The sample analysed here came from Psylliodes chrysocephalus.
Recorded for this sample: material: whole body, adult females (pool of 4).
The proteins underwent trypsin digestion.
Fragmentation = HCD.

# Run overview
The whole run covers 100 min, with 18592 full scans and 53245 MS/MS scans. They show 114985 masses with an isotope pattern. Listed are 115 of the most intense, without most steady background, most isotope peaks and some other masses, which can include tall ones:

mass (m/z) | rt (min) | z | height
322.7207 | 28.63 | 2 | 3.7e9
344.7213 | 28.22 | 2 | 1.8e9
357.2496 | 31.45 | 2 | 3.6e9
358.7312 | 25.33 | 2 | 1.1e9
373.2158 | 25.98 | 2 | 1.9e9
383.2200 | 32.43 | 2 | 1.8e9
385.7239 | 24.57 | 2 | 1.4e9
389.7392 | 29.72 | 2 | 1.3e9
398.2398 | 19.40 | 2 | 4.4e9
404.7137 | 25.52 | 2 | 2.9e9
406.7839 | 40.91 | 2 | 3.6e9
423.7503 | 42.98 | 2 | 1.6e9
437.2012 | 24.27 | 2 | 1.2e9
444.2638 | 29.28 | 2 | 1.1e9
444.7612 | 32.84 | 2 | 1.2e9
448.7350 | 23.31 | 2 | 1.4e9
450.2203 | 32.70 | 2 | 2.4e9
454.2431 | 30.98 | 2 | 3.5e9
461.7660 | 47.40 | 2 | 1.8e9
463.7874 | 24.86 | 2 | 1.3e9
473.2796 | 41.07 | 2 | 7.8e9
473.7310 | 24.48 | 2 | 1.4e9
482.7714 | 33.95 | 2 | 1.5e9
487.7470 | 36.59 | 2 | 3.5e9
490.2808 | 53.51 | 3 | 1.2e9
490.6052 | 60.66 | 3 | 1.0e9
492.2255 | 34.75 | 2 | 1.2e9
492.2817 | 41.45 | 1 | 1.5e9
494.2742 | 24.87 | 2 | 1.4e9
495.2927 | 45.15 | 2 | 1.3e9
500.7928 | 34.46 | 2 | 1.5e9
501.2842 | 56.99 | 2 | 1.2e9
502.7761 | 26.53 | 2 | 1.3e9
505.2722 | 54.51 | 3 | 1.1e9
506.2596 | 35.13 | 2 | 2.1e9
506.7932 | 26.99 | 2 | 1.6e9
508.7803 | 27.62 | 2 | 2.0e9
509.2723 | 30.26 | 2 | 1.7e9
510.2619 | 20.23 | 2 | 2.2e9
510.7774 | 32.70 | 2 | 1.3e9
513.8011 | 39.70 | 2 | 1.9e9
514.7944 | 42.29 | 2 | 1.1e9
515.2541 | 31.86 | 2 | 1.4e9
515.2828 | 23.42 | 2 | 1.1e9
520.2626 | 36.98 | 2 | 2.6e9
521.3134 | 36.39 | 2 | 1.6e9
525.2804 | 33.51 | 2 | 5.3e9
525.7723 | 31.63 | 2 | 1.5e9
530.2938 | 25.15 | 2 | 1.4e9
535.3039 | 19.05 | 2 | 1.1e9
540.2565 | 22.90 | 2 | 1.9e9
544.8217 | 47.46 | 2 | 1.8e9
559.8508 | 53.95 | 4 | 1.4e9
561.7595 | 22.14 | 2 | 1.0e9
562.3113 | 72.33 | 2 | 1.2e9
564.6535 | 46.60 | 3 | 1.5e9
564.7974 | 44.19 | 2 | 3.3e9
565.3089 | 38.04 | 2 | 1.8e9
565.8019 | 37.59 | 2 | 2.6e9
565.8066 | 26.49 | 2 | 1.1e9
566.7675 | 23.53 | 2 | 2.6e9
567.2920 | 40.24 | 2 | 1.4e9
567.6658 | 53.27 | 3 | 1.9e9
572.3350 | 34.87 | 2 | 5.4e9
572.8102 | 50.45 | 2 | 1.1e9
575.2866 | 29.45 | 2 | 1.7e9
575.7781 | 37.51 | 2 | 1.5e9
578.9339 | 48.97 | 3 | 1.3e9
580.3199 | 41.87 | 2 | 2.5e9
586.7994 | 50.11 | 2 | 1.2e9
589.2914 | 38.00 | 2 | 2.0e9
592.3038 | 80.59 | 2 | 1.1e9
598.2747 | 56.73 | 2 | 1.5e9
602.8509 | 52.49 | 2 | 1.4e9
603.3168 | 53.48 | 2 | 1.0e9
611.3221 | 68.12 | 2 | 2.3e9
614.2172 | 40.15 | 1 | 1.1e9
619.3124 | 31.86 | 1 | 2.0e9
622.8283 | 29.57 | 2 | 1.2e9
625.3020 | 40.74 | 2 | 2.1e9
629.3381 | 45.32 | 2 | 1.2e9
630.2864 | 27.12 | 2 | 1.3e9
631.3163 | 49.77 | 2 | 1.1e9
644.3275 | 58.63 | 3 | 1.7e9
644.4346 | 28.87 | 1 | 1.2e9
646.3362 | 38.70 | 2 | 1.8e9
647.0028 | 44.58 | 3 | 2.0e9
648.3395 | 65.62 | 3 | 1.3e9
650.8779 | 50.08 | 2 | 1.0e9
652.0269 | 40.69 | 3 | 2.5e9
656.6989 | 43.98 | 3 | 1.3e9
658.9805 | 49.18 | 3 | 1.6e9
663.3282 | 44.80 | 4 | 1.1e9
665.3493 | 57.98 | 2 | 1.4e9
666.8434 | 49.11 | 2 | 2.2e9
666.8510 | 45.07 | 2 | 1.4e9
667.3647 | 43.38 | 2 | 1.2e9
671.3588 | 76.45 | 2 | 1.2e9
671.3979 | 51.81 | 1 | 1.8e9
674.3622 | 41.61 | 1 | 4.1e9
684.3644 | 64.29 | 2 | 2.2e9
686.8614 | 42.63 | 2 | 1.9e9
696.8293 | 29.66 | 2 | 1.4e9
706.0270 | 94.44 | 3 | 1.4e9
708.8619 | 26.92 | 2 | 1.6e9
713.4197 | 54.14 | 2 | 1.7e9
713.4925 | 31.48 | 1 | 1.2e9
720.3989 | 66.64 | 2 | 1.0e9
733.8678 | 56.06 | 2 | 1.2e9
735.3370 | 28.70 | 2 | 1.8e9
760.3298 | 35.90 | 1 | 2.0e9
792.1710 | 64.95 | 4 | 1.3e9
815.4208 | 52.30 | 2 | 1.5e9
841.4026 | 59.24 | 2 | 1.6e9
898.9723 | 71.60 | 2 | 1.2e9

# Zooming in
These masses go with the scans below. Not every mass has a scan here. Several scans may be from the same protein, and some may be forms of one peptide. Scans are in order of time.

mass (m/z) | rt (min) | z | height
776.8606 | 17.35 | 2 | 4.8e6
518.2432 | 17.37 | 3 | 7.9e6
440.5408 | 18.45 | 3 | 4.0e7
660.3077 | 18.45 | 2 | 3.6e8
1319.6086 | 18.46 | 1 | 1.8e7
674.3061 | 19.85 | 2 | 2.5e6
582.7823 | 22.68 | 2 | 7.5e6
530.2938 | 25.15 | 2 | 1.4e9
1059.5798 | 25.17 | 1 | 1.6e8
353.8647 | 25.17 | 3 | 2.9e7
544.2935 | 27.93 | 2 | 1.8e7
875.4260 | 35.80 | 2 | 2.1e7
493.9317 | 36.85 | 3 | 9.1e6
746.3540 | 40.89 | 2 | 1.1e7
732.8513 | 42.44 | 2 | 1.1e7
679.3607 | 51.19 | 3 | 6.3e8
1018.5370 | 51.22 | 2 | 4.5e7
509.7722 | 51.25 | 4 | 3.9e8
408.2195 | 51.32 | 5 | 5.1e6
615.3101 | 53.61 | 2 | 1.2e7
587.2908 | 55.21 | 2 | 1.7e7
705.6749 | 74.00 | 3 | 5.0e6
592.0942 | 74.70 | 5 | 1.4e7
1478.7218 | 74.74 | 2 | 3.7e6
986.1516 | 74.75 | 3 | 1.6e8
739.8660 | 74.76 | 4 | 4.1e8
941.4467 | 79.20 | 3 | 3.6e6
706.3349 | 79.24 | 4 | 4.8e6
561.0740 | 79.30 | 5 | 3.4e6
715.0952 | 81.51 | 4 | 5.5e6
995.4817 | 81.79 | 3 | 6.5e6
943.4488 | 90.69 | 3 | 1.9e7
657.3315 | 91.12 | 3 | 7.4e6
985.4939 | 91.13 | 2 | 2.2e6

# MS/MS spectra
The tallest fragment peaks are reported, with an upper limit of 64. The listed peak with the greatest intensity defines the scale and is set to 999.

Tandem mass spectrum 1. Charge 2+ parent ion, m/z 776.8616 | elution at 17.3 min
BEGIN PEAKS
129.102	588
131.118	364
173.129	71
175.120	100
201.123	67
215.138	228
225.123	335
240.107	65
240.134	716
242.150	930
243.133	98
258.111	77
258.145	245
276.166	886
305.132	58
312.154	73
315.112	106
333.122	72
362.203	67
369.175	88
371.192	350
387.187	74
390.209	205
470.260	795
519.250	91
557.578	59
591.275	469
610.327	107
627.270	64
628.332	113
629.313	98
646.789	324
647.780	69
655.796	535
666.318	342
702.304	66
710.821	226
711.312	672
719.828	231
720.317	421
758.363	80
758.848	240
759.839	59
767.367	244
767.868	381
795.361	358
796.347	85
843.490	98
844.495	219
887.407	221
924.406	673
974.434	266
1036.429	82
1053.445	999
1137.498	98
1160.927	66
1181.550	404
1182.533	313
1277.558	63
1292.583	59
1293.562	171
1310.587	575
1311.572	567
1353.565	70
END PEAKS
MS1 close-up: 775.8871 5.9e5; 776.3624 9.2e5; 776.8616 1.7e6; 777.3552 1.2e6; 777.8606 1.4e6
Assigned peaks:
ion	m/z
y1	175.120
y2	276.166
y3	390.209
y4	519.250
y5	666.318
y6	795.361
y7	924.406
y8	1053.445
y9	1181.550
y9^2	591.275
y10	1310.587
y10^2	655.796
y11^2	719.828
b2	242.150
b3	371.192
b5	628.332
y8-NH3	1036.429
y10-H2O	1292.583
y10-NH3	1293.562
y10-H2O^2	646.789
y11-H2O^2	710.821
y11-NH3^2	711.312
b2-NH3	225.123
b5-H2O	610.327
precursor-H2O^2	767.367
internal-EK-H2O	240.134
internal-QE	258.111
internal-EK	258.145
internal-EKE-H2O	369.175
internal-EKE	387.187
precursor-H2O^2 13C	767.868
Peptide call: IQEKEEEFENTR as its M+1 isotope
ID confidence: 0.85
Could also be: other (confidence 0.15)

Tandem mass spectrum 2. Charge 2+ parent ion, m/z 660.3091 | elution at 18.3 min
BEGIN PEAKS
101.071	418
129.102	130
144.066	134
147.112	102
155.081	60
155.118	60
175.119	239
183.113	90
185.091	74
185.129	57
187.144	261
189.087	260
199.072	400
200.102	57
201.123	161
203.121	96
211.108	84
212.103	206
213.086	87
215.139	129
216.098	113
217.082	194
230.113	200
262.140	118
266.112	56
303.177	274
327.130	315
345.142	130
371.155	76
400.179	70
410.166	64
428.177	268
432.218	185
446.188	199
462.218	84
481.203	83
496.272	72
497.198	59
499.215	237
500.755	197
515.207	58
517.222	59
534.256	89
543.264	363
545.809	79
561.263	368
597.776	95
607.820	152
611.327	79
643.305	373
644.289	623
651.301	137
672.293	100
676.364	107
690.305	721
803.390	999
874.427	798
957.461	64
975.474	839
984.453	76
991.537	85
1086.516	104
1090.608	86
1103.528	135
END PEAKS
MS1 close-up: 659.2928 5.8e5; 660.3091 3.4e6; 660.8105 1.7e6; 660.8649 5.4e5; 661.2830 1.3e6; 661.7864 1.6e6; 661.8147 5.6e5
Assigned peaks:
ion	m/z
y1	175.119
y2	303.177
y3	432.218
y4	561.263
y5	690.305
y6	803.390
y7	874.427
y8	975.474
y9	1103.528
b2	217.082
b3	345.142
b4	446.188
b5	517.222
y5-H2O	672.293
y8-H2O	957.461
y9-NH3	1086.516
y9-H2O^2	543.264
b2-H2O	199.072
b3-H2O	327.130
b4-H2O	428.177
b5-H2O	499.215
a2	189.087
precursor-H2O^2	651.301
internal-AL	185.129
internal-TQ-H2O	212.103
internal-TQ	230.113
Imm-Q	101.071
Peptide call: DTQTALEEEQR
ID confidence: 0.99

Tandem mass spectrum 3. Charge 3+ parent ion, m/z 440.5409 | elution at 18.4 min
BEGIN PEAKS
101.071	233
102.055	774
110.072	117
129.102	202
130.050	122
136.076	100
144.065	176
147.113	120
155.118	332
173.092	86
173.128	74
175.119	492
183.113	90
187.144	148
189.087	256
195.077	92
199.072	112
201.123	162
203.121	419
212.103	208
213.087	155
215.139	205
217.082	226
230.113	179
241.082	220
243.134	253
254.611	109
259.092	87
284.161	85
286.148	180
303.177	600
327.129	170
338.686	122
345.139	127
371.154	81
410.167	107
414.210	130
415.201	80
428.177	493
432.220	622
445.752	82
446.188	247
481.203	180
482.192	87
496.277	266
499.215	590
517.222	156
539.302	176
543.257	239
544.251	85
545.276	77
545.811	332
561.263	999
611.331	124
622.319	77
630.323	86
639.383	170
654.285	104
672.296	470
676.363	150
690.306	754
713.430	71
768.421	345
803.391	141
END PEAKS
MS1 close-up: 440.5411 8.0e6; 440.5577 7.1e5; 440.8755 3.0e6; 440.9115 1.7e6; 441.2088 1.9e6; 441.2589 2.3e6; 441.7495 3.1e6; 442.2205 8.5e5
Same neutral mass as scan 2, in a different charge state and at about the same time. The peaks in common include that scan's b4, b5, y1, y2, y3, y4, y5 and y6.
Assigned peaks:
ion	m/z
y1	175.119
y2	303.177
y3	432.220
y4	561.263
y5	690.306
y6	803.391
b2	217.082
b3	345.139
b4	446.188
b5	517.222
y2-NH3	286.148
y3-H2O	414.210
y4-H2O	543.257
y5-H2O	672.296
b2-H2O	199.072
b3-H2O	327.129
b4-H2O	428.177
b5-H2O	499.215
a2	189.087
internal-TA	173.092
internal-TQ-H2O	212.103
internal-LE-CO	215.139
internal-TQ	230.113
internal-EE-H2O	241.082
internal-LE	243.134
internal-EE	259.092
Imm-Q	101.071
Imm-E	102.055
Peptide call: DTQTALEEEQR
ID confidence: 0.99

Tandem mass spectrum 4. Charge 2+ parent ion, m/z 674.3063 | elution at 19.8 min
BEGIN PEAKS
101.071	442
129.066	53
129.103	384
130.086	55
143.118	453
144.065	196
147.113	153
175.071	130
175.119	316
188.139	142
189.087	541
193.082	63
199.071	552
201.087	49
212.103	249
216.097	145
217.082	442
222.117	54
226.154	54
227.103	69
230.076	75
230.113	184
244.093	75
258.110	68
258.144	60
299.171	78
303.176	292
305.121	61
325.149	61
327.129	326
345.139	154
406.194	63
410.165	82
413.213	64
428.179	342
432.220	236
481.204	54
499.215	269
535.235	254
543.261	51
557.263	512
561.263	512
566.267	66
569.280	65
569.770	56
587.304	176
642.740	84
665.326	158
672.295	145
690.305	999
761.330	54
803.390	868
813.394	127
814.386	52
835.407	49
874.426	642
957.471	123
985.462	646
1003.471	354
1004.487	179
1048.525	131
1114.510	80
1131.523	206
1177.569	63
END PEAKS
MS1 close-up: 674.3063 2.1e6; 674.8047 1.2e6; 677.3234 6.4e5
Compared with scan 2, the neutral mass is about 27.99 Da heavier. The peaks in common include that scan's b3, y1, y2, y3, y4, y5, y6 and y7. Moved by the same mass: that scan's y8 to 1003.471, y9 to 1131.523.
Assigned peaks:
ion	m/z
y1	175.119
y2	303.176
y3	432.220
y4	561.263
y5	690.305
y6	803.390
y7	874.426
y8	1003.471
y9	1131.523
y9^2	566.267
b2	217.082
b3	345.139
y5-H2O	672.295
y8-H2O	985.462
y9-NH3	1114.510
y9-H2O^2	557.263
b2-H2O	199.071
b3-H2O	327.129
a2	189.087
internal-T(+27.99)A	201.087
internal-TQ-H2O	212.103
internal-TQ	230.113
internal-QT(+27.99)	258.110
Imm-Q	101.071
Peptide call: DTQT(+27.99)ALEEEQR
ID confidence: 0.90

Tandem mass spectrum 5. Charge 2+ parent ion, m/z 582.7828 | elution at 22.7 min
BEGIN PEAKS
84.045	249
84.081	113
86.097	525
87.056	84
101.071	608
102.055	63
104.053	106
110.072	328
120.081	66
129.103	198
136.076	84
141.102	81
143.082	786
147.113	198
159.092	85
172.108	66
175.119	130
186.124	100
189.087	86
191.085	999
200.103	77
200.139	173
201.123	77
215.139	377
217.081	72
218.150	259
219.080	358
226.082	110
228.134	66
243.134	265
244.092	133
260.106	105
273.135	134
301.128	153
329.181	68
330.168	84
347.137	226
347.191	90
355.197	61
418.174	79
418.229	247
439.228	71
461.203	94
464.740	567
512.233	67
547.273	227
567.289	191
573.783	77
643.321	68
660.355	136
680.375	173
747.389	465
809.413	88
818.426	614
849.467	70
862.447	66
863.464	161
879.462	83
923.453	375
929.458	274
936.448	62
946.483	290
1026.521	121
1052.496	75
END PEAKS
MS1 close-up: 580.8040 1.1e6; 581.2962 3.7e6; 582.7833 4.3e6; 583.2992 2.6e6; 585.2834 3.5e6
Assigned peaks:
ion	m/z
y1	147.113
y2	218.150
y3	347.191
y4	418.229
y5	547.273
y6	660.355
y7	747.389
y8	818.426
y9	946.483
b2	219.080
b3	347.137
b4	418.174
y1-H2O	129.103
y2-H2O	200.139
y2-NH3	201.123
y3-H2O	329.181
y3-NH3	330.168
y6-NH3	643.321
y9-NH3	929.458
y9-H2O^2	464.740
a2	191.085
precursor-H2O^2	573.783
internal-QA-CO	172.108
internal-QA	200.103
internal-LE-CO	215.139
internal-LE	243.134
internal-MQ	260.106
Imm-E-H2O	84.045
Imm-K-NH3	84.081
Imm-L/I	86.097
Imm-Q	101.071
Imm-E	102.055
Imm-M	104.053
Peptide call: SMQASLEAEAK
ID confidence: 0.99

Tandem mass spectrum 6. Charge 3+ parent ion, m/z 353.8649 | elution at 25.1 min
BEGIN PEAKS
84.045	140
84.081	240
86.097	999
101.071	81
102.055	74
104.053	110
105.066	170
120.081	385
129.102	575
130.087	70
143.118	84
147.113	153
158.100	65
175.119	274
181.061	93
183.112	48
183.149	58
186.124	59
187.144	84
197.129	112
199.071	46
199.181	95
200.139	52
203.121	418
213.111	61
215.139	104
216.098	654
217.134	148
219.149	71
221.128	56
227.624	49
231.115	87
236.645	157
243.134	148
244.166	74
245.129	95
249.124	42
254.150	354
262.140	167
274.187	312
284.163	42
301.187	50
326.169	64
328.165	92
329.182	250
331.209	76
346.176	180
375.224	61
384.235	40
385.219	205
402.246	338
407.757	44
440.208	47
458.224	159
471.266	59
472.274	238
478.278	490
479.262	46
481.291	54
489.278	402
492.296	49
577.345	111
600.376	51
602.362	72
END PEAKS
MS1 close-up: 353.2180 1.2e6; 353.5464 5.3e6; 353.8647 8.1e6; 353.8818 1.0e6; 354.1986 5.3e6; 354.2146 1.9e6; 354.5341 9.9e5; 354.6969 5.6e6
Assigned peaks:
ion	m/z
y1	175.119
y2	274.187
y3	402.246
y4	489.278
y5	602.362
b2	216.098
b3	329.182
b4	458.224
y3-H2O	384.235
y3-NH3	385.219
y4-H2O	471.266
b2-NH3	199.071
a3	301.187
Imm-E-H2O	84.045
Imm-L/I	86.097
Imm-Q	101.071
Imm-E	102.055
Peptide call: SQLELSQVR
ID confidence: 0.99

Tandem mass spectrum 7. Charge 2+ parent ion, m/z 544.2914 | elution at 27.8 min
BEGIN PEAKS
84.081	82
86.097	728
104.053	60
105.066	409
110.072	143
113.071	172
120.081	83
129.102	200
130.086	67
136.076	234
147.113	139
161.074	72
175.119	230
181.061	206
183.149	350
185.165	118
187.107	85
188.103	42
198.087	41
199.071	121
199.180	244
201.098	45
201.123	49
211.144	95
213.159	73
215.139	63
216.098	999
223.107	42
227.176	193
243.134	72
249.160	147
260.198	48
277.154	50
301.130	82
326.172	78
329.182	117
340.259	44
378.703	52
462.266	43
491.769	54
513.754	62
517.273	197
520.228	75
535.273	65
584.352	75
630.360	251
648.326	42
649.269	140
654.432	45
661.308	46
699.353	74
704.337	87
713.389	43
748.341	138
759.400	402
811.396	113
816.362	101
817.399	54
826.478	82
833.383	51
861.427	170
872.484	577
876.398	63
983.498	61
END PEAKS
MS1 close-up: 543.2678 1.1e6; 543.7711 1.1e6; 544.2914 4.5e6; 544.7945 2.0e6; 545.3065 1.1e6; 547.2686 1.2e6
Against scan 6, this peptide measures about 28.00 Da heavier. Recurring here: that scan's b2, b3 and y1. Shifted by that mass: that scan's y4 to 517.273, y5 to 630.360.
Assigned peaks:
ion	m/z
y1	175.119
y4	517.273
y5	630.360
y6	759.400
y7	872.484
b2	216.098
b3	329.182
y8-H2O^2	491.769
b2-H2O	198.087
b2-NH3	199.071
a2	188.103
internal-LE-CO	215.139
internal-LE	243.134
Imm-L/I	86.097
Peptide call: SQLELS(+27.99)QVR
ID confidence: 0.85
Could also be: other (confidence 0.15)

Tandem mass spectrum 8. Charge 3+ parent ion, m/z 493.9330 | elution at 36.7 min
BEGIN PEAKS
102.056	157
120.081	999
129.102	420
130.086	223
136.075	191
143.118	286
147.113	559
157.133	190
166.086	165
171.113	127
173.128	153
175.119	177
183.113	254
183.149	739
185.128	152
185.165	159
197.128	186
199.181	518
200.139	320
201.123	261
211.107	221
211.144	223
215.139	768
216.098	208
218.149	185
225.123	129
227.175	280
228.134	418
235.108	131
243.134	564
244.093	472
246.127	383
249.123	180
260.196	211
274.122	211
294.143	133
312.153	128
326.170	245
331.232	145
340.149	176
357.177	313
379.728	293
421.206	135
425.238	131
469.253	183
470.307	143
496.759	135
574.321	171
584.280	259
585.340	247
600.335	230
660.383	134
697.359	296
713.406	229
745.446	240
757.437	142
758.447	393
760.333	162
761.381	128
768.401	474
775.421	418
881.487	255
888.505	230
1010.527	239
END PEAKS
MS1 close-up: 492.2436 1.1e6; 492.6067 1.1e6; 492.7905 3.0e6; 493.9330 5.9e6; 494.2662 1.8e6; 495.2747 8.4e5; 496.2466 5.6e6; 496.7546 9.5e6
Assigned peaks:
ion	m/z
y1	147.113
y4	469.253
y5	584.280
y6	697.359
y7	768.401
y8	881.487
y9	1010.527
b2	228.134
b3	357.177
y1-H2O	129.102
y1-NH3	130.086
y9-H2O^2	496.759
b2-NH3	211.107
b3-NH3	340.149
a2	200.139
Imm-E	102.056
Peptide call: INELEIALDHANK
ID confidence: 0.98

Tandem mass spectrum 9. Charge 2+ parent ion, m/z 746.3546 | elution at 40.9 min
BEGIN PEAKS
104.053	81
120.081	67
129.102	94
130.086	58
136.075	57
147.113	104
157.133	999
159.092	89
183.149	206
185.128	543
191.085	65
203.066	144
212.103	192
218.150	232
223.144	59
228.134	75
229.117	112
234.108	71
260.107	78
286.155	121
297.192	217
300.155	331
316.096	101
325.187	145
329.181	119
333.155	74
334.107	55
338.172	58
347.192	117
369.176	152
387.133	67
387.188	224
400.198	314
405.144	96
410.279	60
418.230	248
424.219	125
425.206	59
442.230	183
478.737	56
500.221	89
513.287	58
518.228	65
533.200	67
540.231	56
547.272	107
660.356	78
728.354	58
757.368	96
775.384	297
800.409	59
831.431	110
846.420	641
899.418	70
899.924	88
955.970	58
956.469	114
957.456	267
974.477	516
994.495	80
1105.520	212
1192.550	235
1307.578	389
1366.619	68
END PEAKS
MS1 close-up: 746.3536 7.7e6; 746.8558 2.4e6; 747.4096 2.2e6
Relative to scan 5, this peptide measures about 327.14 Da heavier. Shared peaks include that scan's y1, y2, y3, y4, y5 and y6.
Assigned peaks:
ion	m/z
y1	147.113
y2	218.150
y3	347.192
y4	418.230
y5	547.272
y6	660.356
y7	775.384
y8	846.420
y9	974.477
y10	1105.520
y11	1192.550
y12	1307.578
b2	185.128
b3	300.155
b4	387.188
b5	518.228
y1-H2O	129.102
y1-NH3	130.086
y3-H2O	329.181
y7-H2O	757.368
y9-H2O	956.469
y9-NH3	957.456
y9-H2O^2	478.737
b4-H2O	369.176
b5-H2O	500.221
a2	157.133
internal-DS	203.066
internal-LD	229.117
internal-MQ	260.107
internal-DSM-H2O	316.096
internal-DSM	334.107
Imm-M	104.053
Peptide call: ALDSMQAS(+27.99)LEAEAK
ID confidence: 0.90

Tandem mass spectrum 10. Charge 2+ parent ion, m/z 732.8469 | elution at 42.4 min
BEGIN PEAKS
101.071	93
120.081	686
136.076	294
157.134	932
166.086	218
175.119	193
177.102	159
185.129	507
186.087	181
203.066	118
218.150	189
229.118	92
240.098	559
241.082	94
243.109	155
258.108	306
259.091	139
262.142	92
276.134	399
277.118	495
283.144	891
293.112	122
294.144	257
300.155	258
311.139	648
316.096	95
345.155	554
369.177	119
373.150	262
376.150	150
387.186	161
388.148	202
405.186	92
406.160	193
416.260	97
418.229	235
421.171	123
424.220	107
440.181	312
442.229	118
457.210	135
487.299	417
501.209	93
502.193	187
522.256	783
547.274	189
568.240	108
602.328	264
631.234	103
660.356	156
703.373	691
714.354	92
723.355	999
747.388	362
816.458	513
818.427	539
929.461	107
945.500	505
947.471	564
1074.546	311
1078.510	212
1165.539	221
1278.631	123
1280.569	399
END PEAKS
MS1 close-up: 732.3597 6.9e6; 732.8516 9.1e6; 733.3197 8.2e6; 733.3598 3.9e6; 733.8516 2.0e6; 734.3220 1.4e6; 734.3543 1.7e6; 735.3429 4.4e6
Compared with scan 9, the neutral mass is about 27.02 Da lighter. Shared peaks include that scan's b2, b3, b4, y2, y4, y5 and y6. Shifted by that mass: scan 9's y9 to 947.471, y10 to 1078.510, y11 to 1165.539, y12 to 1280.569.
Assigned peaks:
ion	m/z
y2	218.150
y4	418.229
y5	547.274
y6	660.356
y7	747.388
y8	818.427
y9	947.471
y10	1078.510
y11	1165.539
y12	1280.569
b2	185.129
b3	300.155
b4	387.186
y9-H2O	929.461
b4-H2O	369.177
a2	157.134
Peptide call: ALDSMQ(+0.98)ASLEAEAK
ID confidence: 0.99

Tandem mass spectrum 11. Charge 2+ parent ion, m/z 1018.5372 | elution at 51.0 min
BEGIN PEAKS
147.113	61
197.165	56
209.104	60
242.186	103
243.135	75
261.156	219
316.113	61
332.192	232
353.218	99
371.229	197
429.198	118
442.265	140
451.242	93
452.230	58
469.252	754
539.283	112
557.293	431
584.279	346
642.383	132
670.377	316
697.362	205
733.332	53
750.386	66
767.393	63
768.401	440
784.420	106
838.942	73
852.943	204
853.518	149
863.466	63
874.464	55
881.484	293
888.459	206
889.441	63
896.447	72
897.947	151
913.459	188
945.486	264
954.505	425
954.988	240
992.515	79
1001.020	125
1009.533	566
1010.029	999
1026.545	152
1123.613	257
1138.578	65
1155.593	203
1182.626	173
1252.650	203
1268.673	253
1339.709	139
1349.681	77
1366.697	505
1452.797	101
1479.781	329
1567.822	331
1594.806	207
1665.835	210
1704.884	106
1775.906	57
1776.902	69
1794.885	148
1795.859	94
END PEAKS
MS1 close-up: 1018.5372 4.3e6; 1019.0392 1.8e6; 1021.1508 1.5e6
Against scan 8, this peptide measures about 556.28 Da heavier. Shared peaks include scan 8's y1, y4, y5, y6, y7 and y8. Shifted by that mass: scan 8's b2 to 784.420 (b7 here), b3 to 913.459 (b8 here).
Assigned peaks:
ion	m/z
y1	147.113
y2	261.156
y3	332.192
y4	469.252
y5	584.279
y6	697.362
y7	768.401
y8	881.484
y10	1123.613
y11	1252.650
y12	1366.697
y13	1479.781
y14	1594.806
y15	1665.835
y16	1794.885
y16^2	897.947
b2	242.186
b3	371.229
b4	442.265
b5	557.293
b6	670.377
b7	784.420
b8	913.459
b9	1026.545
b10	1155.593
b11	1268.673
b12	1339.709
b13	1452.797
b14	1567.822
b15	1704.884
b15^2	852.943
b16	1775.906
b16^2	888.459
b17^2	945.486
y4-H2O	451.242
y4-NH3	452.230
y7-H2O	750.386
y8-H2O	863.466
y9-H2O	992.515
y12-NH3	1349.681
y16-NH3^2	889.441
b3-H2O	353.218
b5-H2O	539.283
b7-NH3	767.393
a6	642.383
precursor-H2O^2	1009.533
precursor-NH3^2	1010.029
internal-HA	209.104
internal-LE	243.135
internal-EAD	316.113
internal-LEAD	429.198
b16 13C	1776.902
Peptide call: KLEADINELEIALDHANK
ID confidence: 0.99

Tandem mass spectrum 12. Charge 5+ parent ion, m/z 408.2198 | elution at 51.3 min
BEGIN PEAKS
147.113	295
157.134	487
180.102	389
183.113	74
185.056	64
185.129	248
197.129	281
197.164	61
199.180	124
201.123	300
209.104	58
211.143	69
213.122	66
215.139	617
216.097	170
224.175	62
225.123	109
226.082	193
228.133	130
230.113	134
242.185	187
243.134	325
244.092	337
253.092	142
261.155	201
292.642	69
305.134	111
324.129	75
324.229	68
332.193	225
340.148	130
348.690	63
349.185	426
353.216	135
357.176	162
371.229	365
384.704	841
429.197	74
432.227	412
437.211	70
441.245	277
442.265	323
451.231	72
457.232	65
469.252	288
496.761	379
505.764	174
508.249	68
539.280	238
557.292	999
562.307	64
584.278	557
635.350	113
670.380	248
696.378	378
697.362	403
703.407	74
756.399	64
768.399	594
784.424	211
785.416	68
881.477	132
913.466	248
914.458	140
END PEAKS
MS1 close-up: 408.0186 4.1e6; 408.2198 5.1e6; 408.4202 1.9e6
Assigned peaks:
ion	m/z
y1	147.113
y2	261.155
y3	332.193
y4	469.252
y5	584.278
y5^2	292.642
y6	697.362
y6^2	349.185
y7	768.399
y7^2	384.704
y8	881.477
y8^2	441.245
y9^2	505.764
y10^2	562.307
b2	242.185
b3	371.229
b4	442.265
b5	557.292
b6	670.380
b7	784.424
b8	913.466
b8^2	457.232
y9-H2O^2	496.761
b2-H2O	224.175
b3-H2O	353.216
b4-NH3^2	213.122
b5-H2O	539.280
internal-IA-CO	157.134
internal-IA	185.129
internal-HA	209.104
internal-LE-CO	215.139
internal-NE-CO	216.097
internal-LE-H2O	225.123
internal-NE-H2O	226.082
internal-IN	228.133
internal-LE	243.134
internal-NE	244.092
internal-DH	253.092
internal-DHA	324.129
internal-INE	357.176
internal-LEAD	429.197
internal-ALDH	437.211
Peptide call: KLEADINELEIALDHANK as its M+1 isotope
ID confidence: 0.99

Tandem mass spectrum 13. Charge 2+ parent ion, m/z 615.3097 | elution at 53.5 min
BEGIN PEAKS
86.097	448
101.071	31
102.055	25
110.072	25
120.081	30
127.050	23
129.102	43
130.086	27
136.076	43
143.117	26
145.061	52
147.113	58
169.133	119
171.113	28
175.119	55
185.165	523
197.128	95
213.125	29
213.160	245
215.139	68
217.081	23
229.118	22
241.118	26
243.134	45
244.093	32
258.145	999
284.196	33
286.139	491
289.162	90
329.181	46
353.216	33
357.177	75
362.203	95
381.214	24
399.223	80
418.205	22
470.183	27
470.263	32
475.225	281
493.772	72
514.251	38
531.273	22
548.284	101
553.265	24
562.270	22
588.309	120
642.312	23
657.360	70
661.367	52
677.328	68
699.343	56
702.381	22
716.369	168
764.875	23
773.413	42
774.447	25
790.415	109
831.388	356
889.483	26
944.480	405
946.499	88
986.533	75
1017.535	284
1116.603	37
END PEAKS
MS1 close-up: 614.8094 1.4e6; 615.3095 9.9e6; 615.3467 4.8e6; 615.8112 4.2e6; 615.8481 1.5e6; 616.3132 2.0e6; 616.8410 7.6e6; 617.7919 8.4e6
Assigned peaks:
ion	m/z
y1	175.119
y3	289.162
y4	418.205
y5	475.225
y6	588.309
y7	716.369
y8	831.388
y9	944.480
b2	286.139
b3	399.223
b4	514.251
b5	642.312
y7-NH3	699.343
b3-H2O	381.214
a1	145.061
a2	258.145
internal-IG-CO	143.117
internal-IG	171.113
internal-LD	229.118
internal-DQ	244.093
internal-LDQ	357.177
internal-LLDQ	470.263
Imm-L/I	86.097
Imm-Q	101.071
Imm-E	102.055
Peptide call: (+57.02)-DLLDQIGEGGR
ID confidence: 0.45
Could also be: D(+57.02)LLDQIGEGGR (confidence 0.10); other (confidence 0.45)

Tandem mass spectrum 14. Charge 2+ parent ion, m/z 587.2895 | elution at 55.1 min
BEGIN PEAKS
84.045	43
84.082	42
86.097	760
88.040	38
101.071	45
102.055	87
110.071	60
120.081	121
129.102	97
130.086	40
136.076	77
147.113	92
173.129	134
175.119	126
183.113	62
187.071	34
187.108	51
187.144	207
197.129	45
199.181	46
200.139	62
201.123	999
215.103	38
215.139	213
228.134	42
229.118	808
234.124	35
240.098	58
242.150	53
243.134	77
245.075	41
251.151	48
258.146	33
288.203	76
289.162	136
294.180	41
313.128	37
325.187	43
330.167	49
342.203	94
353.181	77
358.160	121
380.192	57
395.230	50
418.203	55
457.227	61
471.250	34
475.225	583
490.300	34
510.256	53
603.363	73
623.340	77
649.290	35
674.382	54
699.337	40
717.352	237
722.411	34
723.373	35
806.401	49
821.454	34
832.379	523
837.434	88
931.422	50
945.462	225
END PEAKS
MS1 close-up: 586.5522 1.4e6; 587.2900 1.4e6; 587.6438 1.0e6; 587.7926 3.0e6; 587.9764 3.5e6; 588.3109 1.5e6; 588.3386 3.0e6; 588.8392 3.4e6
Assigned peaks:
ion	m/z
y1	175.119
y3	289.162
y4	418.203
y5	475.225
y7	717.352
y8	832.379
y9	945.462
b2	229.118
b3	342.203
b4	457.227
y7-H2O	699.337
a1	88.040
a2	201.123
internal-GE	187.071
internal-Q(+0.98)I-CO	215.139
internal-Q(+0.98)I	243.134
internal-DQ(+0.98)	245.075
internal-LDQ(+0.98)	358.160
Imm-E-H2O	84.045
Imm-L/I	86.097
Imm-E	102.055
Peptide call: DLLDQ(+0.98)IGEGGR
ID confidence: 0.98

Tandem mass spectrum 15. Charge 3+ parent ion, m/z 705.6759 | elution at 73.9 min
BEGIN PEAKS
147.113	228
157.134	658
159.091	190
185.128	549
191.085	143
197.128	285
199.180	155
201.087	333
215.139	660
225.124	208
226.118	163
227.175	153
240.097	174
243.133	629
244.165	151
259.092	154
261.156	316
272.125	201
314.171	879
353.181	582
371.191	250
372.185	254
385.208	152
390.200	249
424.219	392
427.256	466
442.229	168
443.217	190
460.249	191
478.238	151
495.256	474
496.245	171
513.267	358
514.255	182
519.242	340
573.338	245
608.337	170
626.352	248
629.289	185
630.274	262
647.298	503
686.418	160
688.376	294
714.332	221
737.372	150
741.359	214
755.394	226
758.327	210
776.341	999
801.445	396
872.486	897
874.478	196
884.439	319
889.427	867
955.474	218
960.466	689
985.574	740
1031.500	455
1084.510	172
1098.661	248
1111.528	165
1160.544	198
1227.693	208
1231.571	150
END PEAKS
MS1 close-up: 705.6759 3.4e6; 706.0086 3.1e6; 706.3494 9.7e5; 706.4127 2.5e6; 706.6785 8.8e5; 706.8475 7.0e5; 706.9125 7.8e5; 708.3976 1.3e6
Assigned peaks:
ion	m/z
y1	147.113
y2	261.156
y3	390.200
y4	519.242
y5	647.298
y6	776.341
y7	889.427
y8	960.466
y9	1031.500
y10	1160.544
y11	1231.571
b2	243.133
b3	371.191
b4	442.229
b5	513.267
b6	626.352
b7	755.394
b8	884.439
b9	955.474
b10	1084.510
y3-H2O	372.185
y5-H2O	629.289
y5-NH3	630.274
y6-H2O	758.327
b2-H2O	225.124
b3-H2O	353.181
b4-H2O	424.219
b5-H2O	495.256
b5-NH3	496.245
b6-H2O	608.337
a2	215.139
internal-AL-CO	157.134
internal-AL	185.128
internal-EA	201.087
internal-EE	259.092
internal-AEA	272.125
internal-ALE	314.171
internal-AALE	385.208
Peptide call: ELQAALEEAEAALEQEENK
ID confidence: 0.99

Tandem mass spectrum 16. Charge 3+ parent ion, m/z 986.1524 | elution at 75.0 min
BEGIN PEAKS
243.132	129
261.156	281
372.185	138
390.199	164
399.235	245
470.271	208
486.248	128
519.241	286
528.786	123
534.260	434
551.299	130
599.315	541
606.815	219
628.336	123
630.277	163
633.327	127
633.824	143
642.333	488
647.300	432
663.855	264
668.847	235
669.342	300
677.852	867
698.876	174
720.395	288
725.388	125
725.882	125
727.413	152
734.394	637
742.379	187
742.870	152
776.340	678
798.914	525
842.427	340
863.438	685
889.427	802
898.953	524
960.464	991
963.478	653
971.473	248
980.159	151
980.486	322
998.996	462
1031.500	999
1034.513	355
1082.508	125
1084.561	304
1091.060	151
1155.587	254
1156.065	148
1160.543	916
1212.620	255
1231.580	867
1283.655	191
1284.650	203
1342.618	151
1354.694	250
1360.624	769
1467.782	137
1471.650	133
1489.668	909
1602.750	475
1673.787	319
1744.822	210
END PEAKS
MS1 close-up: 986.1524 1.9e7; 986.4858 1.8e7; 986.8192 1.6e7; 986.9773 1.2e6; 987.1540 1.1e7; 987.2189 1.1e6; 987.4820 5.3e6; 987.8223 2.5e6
Relative to scan 15, this peptide measures about 841.43 Da heavier. Recurring here: that scan's y4, y5, y6, y7, y8, y9, y10 and y11. Shifted by that mass: scan 15's b2 to 1084.561 (b9 here), b3 to 1212.620 (b10 here), b4 to 1283.655 (b11 here), b5 to 1354.694 (b12 here), b6 to 1467.782 (b13 here).
Assigned peaks:
ion	m/z
y2	261.156
y3	390.199
y4	519.241
y5	647.300
y6	776.340
y7	889.427
y8	960.464
y9	1031.500
y10	1160.543
y11	1231.580
y12	1360.624
y13	1489.668
y14	1602.750
y15	1673.787
y16	1744.822
b3	399.235
b4	470.271
b5	599.315
b6	727.413
b8	971.473
b8^2	486.248
b9	1084.561
b10	1212.620
b10^2	606.815
b11	1283.655
b11^2	642.333
b12	1354.694
b12^2	677.852
b13	1467.782
b13^2	734.394
b14^2	798.914
b15^2	863.438
b16^2	898.953
b17^2	963.478
b18^2	998.996
b19^2	1034.513
b20^2	1091.060
b21^2	1155.587
y3-H2O	372.185
y5-NH3	630.277
y12-H2O	1342.618
y13-H2O	1471.650
b11-H2O^2	633.327
b11-NH3^2	633.824
b12-H2O^2	668.847
b12-NH3^2	669.342
b13-H2O^2	725.388
b13-NH3^2	725.882
internal-LE	243.132
b11 13C	1284.650
Peptide call: RLEAEKDELQAALEEAEAALEQEENK
ID confidence: 0.99

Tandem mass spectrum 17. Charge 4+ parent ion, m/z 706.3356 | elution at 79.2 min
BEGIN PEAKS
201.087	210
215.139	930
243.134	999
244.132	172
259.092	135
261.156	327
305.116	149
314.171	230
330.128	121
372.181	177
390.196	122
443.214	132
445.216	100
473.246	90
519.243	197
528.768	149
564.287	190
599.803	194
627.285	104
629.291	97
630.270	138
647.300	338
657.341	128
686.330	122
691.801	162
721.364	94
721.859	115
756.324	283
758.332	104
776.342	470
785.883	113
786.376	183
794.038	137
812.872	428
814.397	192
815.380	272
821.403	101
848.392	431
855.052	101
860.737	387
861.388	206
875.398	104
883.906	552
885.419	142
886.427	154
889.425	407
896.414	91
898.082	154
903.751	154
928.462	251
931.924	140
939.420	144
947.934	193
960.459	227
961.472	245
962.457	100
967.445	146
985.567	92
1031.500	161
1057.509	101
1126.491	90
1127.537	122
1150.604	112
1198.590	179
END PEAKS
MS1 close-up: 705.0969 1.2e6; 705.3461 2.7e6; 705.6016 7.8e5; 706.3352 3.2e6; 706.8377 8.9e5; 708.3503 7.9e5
Relative to scan 16, this peptide measures about 134.12 Da lighter. The peaks in common include scan 16's y2, y3, y4, y5, y6, y7, y8 and y9. Moved by the same mass, divided by the ion's charge: scan 16's b17^2 to 896.414 (b16^2 here), b18^2 to 931.924 (b17^2 here), b19^2 to 967.445 (b18^2 here).
Assigned peaks:
ion	m/z
y2	261.156
y3	390.196
y4	519.243
y5	647.300
y6	776.342
y7	889.425
y7^2	445.216
y8	960.459
y9	1031.500
y11^2	627.285
y12^2	691.801
y13^2	756.324
y14^2	812.872
y15^2	848.392
y16^2	883.906
y17^2	947.934
y20^2	1126.491
y21^3	794.038
y23^3	860.737
y24^3	903.751
b2	243.134
b3	314.171
b4	443.214
b6	686.330
b7	815.380
b8	928.462
b9^2	528.768
b10	1127.537
b10^2	564.287
b11	1198.590
b11^2	599.803
b16^2	896.414
b17^2	931.924
b18^2	967.445
y2-NH3	244.132
y3-H2O	372.181
y5-H2O	629.291
y5-NH3	630.270
y6-H2O	758.332
y16-NH3^2	875.398
y17-NH3^2	939.420
a2	215.139
internal-EA	201.087
internal-EE	259.092
internal-EAE	330.128
Peptide call: LEAEKDELQAALEEAEAALEQEENK plus a sodium ion in place of a proton (+21.982 Da), site not determined
ID confidence: 0.90

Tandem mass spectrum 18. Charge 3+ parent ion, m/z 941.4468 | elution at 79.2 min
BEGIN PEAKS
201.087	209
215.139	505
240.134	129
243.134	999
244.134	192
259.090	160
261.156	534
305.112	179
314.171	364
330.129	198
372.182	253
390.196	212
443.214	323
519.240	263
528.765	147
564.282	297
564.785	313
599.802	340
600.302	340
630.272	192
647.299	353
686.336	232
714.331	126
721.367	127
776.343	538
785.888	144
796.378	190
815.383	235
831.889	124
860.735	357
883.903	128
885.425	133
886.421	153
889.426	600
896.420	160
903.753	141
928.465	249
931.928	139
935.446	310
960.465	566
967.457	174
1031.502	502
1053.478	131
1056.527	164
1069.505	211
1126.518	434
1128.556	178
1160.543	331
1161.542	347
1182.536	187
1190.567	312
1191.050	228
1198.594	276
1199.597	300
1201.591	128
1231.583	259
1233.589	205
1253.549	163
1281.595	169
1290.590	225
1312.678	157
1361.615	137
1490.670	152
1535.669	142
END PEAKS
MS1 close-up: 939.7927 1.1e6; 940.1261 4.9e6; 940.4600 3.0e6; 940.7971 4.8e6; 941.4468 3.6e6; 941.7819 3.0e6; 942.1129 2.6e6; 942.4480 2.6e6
The same neutral mass as scan 17, at another charge and at about the same time. A modification may sit on another residue here, which would move the fragments between the two sites. Shared peaks include scan 17's y5, y6, y7, y8, y9, y16^2, y23^3 and y24^3.
Assigned peaks:
ion	m/z
y2	261.156
y3	390.196
y4	519.240
y5	647.299
y6	776.343
y7	889.426
y8	960.465
y9	1031.502
y10	1160.543
y11	1231.583
y16^2	883.903
y20^2	1126.518
y21^2	1190.567
y23^2	1290.590
y23^3	860.735
y24^3	903.753
b2	243.134
b3	314.171
b4	443.214
b6	686.336
b7	815.383
b8	928.465
b9	1056.527
b9^2	528.765
b10^2	564.282
b11	1198.594
b11^2	599.802
b14^2	796.378
b15^2	831.889
b16^2	896.420
b17^2	931.928
b18^2	967.457
b23^2	1281.595
y5-NH3	630.272
a2	215.139
precursor-H2O^3	935.446
internal-EA	201.087
internal-EE	259.090
internal-EAE	330.129
b10^2 13C	564.785
b11^2 13C	600.302
y10 13C	1161.542
b11 13C	1199.597
Peptide call: LEAEKDELQAALEEAEAALEQEENK plus a sodium ion in place of a proton (+21.982 Da), site not determined
ID confidence: 0.90

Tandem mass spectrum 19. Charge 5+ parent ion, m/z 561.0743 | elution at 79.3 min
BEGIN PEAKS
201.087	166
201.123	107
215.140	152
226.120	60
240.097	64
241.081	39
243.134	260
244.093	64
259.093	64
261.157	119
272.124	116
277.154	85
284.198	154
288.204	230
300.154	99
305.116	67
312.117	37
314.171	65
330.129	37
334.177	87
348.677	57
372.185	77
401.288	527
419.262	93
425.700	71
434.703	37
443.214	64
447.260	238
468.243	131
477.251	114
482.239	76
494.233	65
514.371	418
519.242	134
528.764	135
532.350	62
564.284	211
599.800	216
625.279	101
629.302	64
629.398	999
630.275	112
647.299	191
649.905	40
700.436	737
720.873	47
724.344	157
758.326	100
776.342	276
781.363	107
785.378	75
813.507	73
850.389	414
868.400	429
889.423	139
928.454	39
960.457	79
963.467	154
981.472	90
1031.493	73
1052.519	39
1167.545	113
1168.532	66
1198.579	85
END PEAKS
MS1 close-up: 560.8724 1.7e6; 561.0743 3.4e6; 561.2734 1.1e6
Assigned peaks:
ion	m/z
y2	261.157
y4	519.242
y5	647.299
y6	776.342
y7	889.423
y8	960.457
y9	1031.493
b2	243.134
b3	314.171
b4	443.214
b8	928.454
b9^2	528.764
b10^2	564.284
b11	1198.579
b11^2	599.800
b13^2	720.873
b14^2	785.378
y3-H2O	372.185
y5-NH3	630.275
y6-H2O	758.326
b5-H2O^2	277.154
a2	215.140
internal-AEA	272.124
internal-EAE-H2O	312.117
internal-EAE	330.129
Peptide call: LEAEKDELQAALEEAEAALEQEENK as its M+1 isotope
ID confidence: 0.99

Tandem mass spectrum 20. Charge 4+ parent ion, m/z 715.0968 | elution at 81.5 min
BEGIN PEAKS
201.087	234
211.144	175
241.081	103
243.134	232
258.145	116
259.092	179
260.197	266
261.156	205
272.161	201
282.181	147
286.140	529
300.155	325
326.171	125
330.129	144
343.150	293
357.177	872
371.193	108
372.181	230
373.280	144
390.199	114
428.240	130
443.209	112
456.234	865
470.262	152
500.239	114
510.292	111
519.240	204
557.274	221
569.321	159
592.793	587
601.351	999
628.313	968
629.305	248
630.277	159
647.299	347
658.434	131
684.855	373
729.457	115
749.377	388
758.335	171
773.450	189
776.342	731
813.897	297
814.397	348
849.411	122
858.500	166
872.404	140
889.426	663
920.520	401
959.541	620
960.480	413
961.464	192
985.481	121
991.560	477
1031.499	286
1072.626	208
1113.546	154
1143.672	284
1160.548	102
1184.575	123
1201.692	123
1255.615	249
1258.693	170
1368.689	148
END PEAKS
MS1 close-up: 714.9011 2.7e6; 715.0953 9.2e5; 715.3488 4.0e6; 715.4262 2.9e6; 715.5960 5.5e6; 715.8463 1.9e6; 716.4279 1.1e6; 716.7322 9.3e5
Assigned peaks:
ion	m/z
y2	261.156
y3	390.199
y4	519.240
y5	647.299
y6	776.342
y7	889.426
y9	1031.499
y10	1160.548
b2	300.155
b3	371.193
b4	500.239
b6^2	372.181
b7	872.404
b8	985.481
b9	1113.546
b9^2	557.274
b10	1184.575
b10^2	592.793
b11	1255.615
b11^2	628.313
b12	1368.689
b12^2	684.855
b13^2	749.377
b14^2	813.897
b15^2	849.411
y5-NH3	630.277
y6-H2O	758.335
a2	272.161
internal-AE	201.087
internal-EE-H2O	241.081
internal-EL	243.134
internal-EK	258.145
internal-EE	259.092
internal-EEA	330.129
b14^2 13C	814.397
Peptide call: LE(+57.02)AEKDELQAALEEAEAALEQEENK
ID confidence: 0.30
Could also be: (+57.02)-LEAEKDELQAALEEAEAALEQEENK (confidence 0.30); other (confidence 0.40)

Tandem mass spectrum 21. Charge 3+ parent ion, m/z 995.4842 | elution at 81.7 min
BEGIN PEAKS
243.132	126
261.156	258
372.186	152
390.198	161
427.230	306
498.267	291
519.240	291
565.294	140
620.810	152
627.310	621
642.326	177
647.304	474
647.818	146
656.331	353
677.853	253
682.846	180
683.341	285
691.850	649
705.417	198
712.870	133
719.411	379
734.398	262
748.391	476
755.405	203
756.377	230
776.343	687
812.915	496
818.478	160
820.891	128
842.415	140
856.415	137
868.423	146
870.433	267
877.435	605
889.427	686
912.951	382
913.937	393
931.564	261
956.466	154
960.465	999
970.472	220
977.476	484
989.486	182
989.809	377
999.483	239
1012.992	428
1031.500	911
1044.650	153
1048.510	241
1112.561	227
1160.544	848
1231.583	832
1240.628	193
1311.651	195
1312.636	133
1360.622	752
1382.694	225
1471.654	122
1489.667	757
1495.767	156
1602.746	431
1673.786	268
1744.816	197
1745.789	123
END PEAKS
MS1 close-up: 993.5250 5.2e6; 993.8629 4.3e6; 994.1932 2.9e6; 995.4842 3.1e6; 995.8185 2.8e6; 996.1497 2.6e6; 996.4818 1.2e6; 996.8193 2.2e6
Compared with scan 16, this peptide measures about 28.00 Da heavier. The peaks in common include scan 16's y9, y10, y11, y12, y13, y14, y15 and y16. Shifted by that mass: that scan's b3 to 427.230, b4 to 498.267, b5 to 627.310, b6 to 755.405, b8 to 999.483.
Assigned peaks:
ion	m/z
y2	261.156
y3	390.198
y4	519.240
y5	647.304
y6	776.343
y7	889.427
y8	960.465
y9	1031.500
y10	1160.544
y11	1231.583
y12	1360.622
y13	1489.667
y14	1602.746
y15	1673.786
y16	1744.816
b3	427.230
b4	498.267
b5	627.310
b6	755.405
b7	870.433
b8	999.483
b9	1112.561
b10	1240.628
b10^2	620.810
b11	1311.651
b11^2	656.331
b12	1382.694
b12^2	691.850
b13	1495.767
b13^2	748.391
b14^2	812.915
b15^2	877.435
b16^2	912.951
b17^2	977.476
b18^2	1012.992
b19^2	1048.510
y3-H2O	372.186
y13-H2O	1471.654
b11-NH3^2	647.818
b12-H2O^2	682.846
b12-NH3^2	683.341
b15-H2O^2	868.423
precursor-H2O^3	989.486
precursor-NH3^3	989.809
internal-LE	243.132
Peptide call: (+27.99)-RLEAEKDELQAALEEAEAALEQEENK
ID confidence: 0.60
Could also be: other (confidence 0.40)

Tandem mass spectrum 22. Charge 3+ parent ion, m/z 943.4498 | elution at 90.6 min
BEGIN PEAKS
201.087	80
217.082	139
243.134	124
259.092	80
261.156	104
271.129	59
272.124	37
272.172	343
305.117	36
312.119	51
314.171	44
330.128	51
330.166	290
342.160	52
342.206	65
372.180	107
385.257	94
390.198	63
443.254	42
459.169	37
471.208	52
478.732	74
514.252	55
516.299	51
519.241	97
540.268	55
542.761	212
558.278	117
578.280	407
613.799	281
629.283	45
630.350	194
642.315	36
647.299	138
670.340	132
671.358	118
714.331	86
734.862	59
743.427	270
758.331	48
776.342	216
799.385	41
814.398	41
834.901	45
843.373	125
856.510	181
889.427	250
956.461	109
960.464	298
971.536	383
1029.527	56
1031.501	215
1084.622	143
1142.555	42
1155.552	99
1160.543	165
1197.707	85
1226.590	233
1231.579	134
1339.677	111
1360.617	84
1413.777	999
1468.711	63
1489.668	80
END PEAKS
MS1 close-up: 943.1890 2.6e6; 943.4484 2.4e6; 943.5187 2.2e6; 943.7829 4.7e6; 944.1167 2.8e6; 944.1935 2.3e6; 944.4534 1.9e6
Assigned peaks:
ion	m/z
y2	261.156
y3	390.198
y4	519.241
y5	647.299
y6	776.342
y7	889.427
y8	960.464
y9	1031.501
y10	1160.543
y11	1231.579
y12	1360.617
y13	1489.668
b2	271.129
b4	471.208
b6	714.331
b7	843.373
b8	956.461
b8^2	478.732
b9^2	542.761
b10	1155.552
b10^2	578.280
b11	1226.590
b11^2	613.799
b12	1339.677
b12^2	670.340
b13	1468.711
b13^2	734.862
b14^2	799.385
b15^2	834.901
y5-H2O	629.283
y6-H2O	758.331
a2	243.134
a3	314.171
internal-EA	201.087
internal-EE	259.092
internal-AEA	272.124
internal-EAE-H2O	312.119
internal-EAE	330.128
internal-LEE	372.180
internal-EEAE	459.169
Peptide call: (+27.99)-LEAEKDELQAALEEAEAALEQEENK
ID confidence: 0.40
Could also be: other (confidence 0.60)

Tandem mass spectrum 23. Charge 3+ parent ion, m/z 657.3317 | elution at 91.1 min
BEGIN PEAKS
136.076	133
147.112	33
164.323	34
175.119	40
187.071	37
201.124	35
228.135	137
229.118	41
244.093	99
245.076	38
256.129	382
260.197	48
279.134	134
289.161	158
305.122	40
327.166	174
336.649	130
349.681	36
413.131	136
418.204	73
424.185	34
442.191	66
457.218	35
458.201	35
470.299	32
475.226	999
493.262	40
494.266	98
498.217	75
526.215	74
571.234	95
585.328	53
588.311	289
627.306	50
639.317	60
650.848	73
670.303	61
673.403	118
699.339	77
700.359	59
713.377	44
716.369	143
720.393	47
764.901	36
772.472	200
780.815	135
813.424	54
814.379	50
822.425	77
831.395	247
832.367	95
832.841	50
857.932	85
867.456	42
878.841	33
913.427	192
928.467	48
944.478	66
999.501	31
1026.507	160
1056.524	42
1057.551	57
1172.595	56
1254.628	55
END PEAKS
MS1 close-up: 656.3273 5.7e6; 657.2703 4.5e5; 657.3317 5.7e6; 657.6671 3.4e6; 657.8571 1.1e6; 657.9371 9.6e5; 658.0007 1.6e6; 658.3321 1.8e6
Compared with scan 14, the neutral mass is about 796.41 Da heavier. The peaks in common include scan 14's y1, y3, y4 and y5.
Assigned peaks:
ion	m/z
y1	175.119
y3	289.161
y4	418.204
y5	475.226
y6	588.311
y7	716.369
y8	831.395
y9	944.478
y11	1172.595
y12^2	650.848
y14^2	764.901
y16^2	857.932
b2	256.129
b3	327.166
b4	442.191
b5	571.234
b6	670.303
b8	913.427
b8^2	457.218
b9	1026.507
b11	1254.628
y5-NH3	458.201
y7-NH3	699.339
y7-H2O^2	349.681
b4-H2O	424.185
a2	228.135
internal-AD	187.071
internal-EV-CO	201.124
internal-EV	229.118
internal-DQ	244.093
internal-DE	245.076
internal-KDLL	470.299
Peptide call: (+27.99)-NLADEVKDLLDQIGEGGR
ID confidence: 0.85
Could also be: other (confidence 0.15)

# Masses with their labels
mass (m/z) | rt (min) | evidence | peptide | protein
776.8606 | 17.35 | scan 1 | IQEKEEEFENTR as its M+1 isotope | Myosin heavy chain, muscle (A0A9P0CBR1)
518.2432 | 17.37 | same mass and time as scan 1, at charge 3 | IQEKEEEFENTR as its M+1 isotope | Myosin heavy chain, muscle (A0A9P0CBR1)
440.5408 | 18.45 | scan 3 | DTQTALEEEQR | Myosin heavy chain, muscle (A0A9P0CBR1)
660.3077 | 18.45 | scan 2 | DTQTALEEEQR | Myosin heavy chain, muscle (A0A9P0CBR1)
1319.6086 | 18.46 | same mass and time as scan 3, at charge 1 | DTQTALEEEQR | Myosin heavy chain, muscle (A0A9P0CBR1)
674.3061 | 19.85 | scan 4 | DTQT(+27.99)ALEEEQR | Myosin heavy chain, muscle (A0A9P0CBR1)
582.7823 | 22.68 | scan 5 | SMQASLEAEAK | Myosin heavy chain, muscle (A0A9P0CBR1)
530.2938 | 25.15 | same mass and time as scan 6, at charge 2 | SQLELSQVR | Myosin heavy chain, muscle (A0A9P0CBR1)
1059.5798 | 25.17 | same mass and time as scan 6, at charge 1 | SQLELSQVR | Myosin heavy chain, muscle (A0A9P0CBR1)
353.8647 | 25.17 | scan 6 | SQLELSQVR | Myosin heavy chain, muscle (A0A9P0CBR1)
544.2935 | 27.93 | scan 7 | SQLELS(+27.99)QVR | Myosin heavy chain, muscle (A0A9P0CBR1)
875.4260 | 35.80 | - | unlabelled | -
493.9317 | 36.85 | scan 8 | INELEIALDHANK | Myosin heavy chain, muscle (A0A9P0CBR1)
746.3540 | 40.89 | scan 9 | ALDSMQAS(+27.99)LEAEAK | Myosin heavy chain, muscle (A0A9P0CBR1)
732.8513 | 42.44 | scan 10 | ALDSMQ(+0.98)ASLEAEAK | Myosin heavy chain, muscle (A0A9P0CBR1)
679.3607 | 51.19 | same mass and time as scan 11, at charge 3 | KLEADINELEIALDHANK | Myosin heavy chain, muscle (A0A9P0CBR1)
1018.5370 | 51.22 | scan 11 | KLEADINELEIALDHANK | Myosin heavy chain, muscle (A0A9P0CBR1)
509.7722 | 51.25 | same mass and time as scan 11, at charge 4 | KLEADINELEIALDHANK | Myosin heavy chain, muscle (A0A9P0CBR1)
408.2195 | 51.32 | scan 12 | KLEADINELEIALDHANK as its M+1 isotope | Myosin heavy chain, muscle (A0A9P0CBR1)
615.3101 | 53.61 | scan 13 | (+57.02)-DLLDQIGEGGR (only a guess) | Myosin heavy chain, muscle (A0A9P0CBR1), if the peptide is right
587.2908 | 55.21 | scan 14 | DLLDQ(+0.98)IGEGGR | Myosin heavy chain, muscle (A0A9P0CBR1)
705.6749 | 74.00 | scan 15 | ELQAALEEAEAALEQEENK | Myosin heavy chain, muscle (A0A9P0CBR1)
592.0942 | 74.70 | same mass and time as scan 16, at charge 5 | RLEAEKDELQAALEEAEAALEQEENK | Myosin heavy chain, muscle (A0A9P0CBR1)
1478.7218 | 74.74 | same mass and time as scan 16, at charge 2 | RLEAEKDELQAALEEAEAALEQEENK | Myosin heavy chain, muscle (A0A9P0CBR1)
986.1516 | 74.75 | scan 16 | RLEAEKDELQAALEEAEAALEQEENK | Myosin heavy chain, muscle (A0A9P0CBR1)
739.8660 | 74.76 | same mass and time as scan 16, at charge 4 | RLEAEKDELQAALEEAEAALEQEENK | Myosin heavy chain, muscle (A0A9P0CBR1)
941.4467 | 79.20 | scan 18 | LEAEKDELQAALEEAEAALEQEENK plus a sodium ion in place of a proton (+21.982 Da), site not determined | Myosin heavy chain, muscle (A0A9P0CBR1)
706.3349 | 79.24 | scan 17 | LEAEKDELQAALEEAEAALEQEENK + a sodium ion in place of a proton (+21.982 Da) (site open) | Myosin heavy chain, muscle (A0A9P0CBR1)
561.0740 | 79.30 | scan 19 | LEAEKDELQAALEEAEAALEQEENK as its M+1 isotope | Myosin heavy chain, muscle (A0A9P0CBR1)
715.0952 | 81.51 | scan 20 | LE(+57.02)AEKDELQAALEEAEAALEQEENK (only a guess) | Myosin heavy chain, muscle (A0A9P0CBR1), if the peptide is right
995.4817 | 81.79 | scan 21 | (+27.99)-RLEAEKDELQAALEEAEAALEQEENK (uncertain) | Myosin heavy chain, muscle (A0A9P0CBR1), if the peptide is right
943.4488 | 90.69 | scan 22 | (+27.99)-LEAEKDELQAALEEAEAALEQEENK (only a guess) | Myosin heavy chain, muscle (A0A9P0CBR1), if the peptide is right
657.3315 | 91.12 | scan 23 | (+27.99)-NLADEVKDLLDQIGEGGR | Myosin heavy chain, muscle (A0A9P0CBR1)
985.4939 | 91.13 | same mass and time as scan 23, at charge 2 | (+27.99)-NLADEVKDLLDQIGEGGR | Myosin heavy chain, muscle (A0A9P0CBR1)

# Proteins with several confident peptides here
- Scans 1, 2, 3, 4, 5, 6, 7, 8, 9, 10, 11, 12, 14, 15, 16, 17, 18, 19 and 23: 12 peptides of Myosin heavy chain, muscle (PSYICH_LOCUS1747, A0A9P0CBR1). These scans cover residues 1501-1518, 1529-1554, 1558-1566, 1573-1584, 1590-1603, 1614-1631 and 1649-1659 of its 1962 residues. Scans 13, 20, 21 and 22 may belong here too.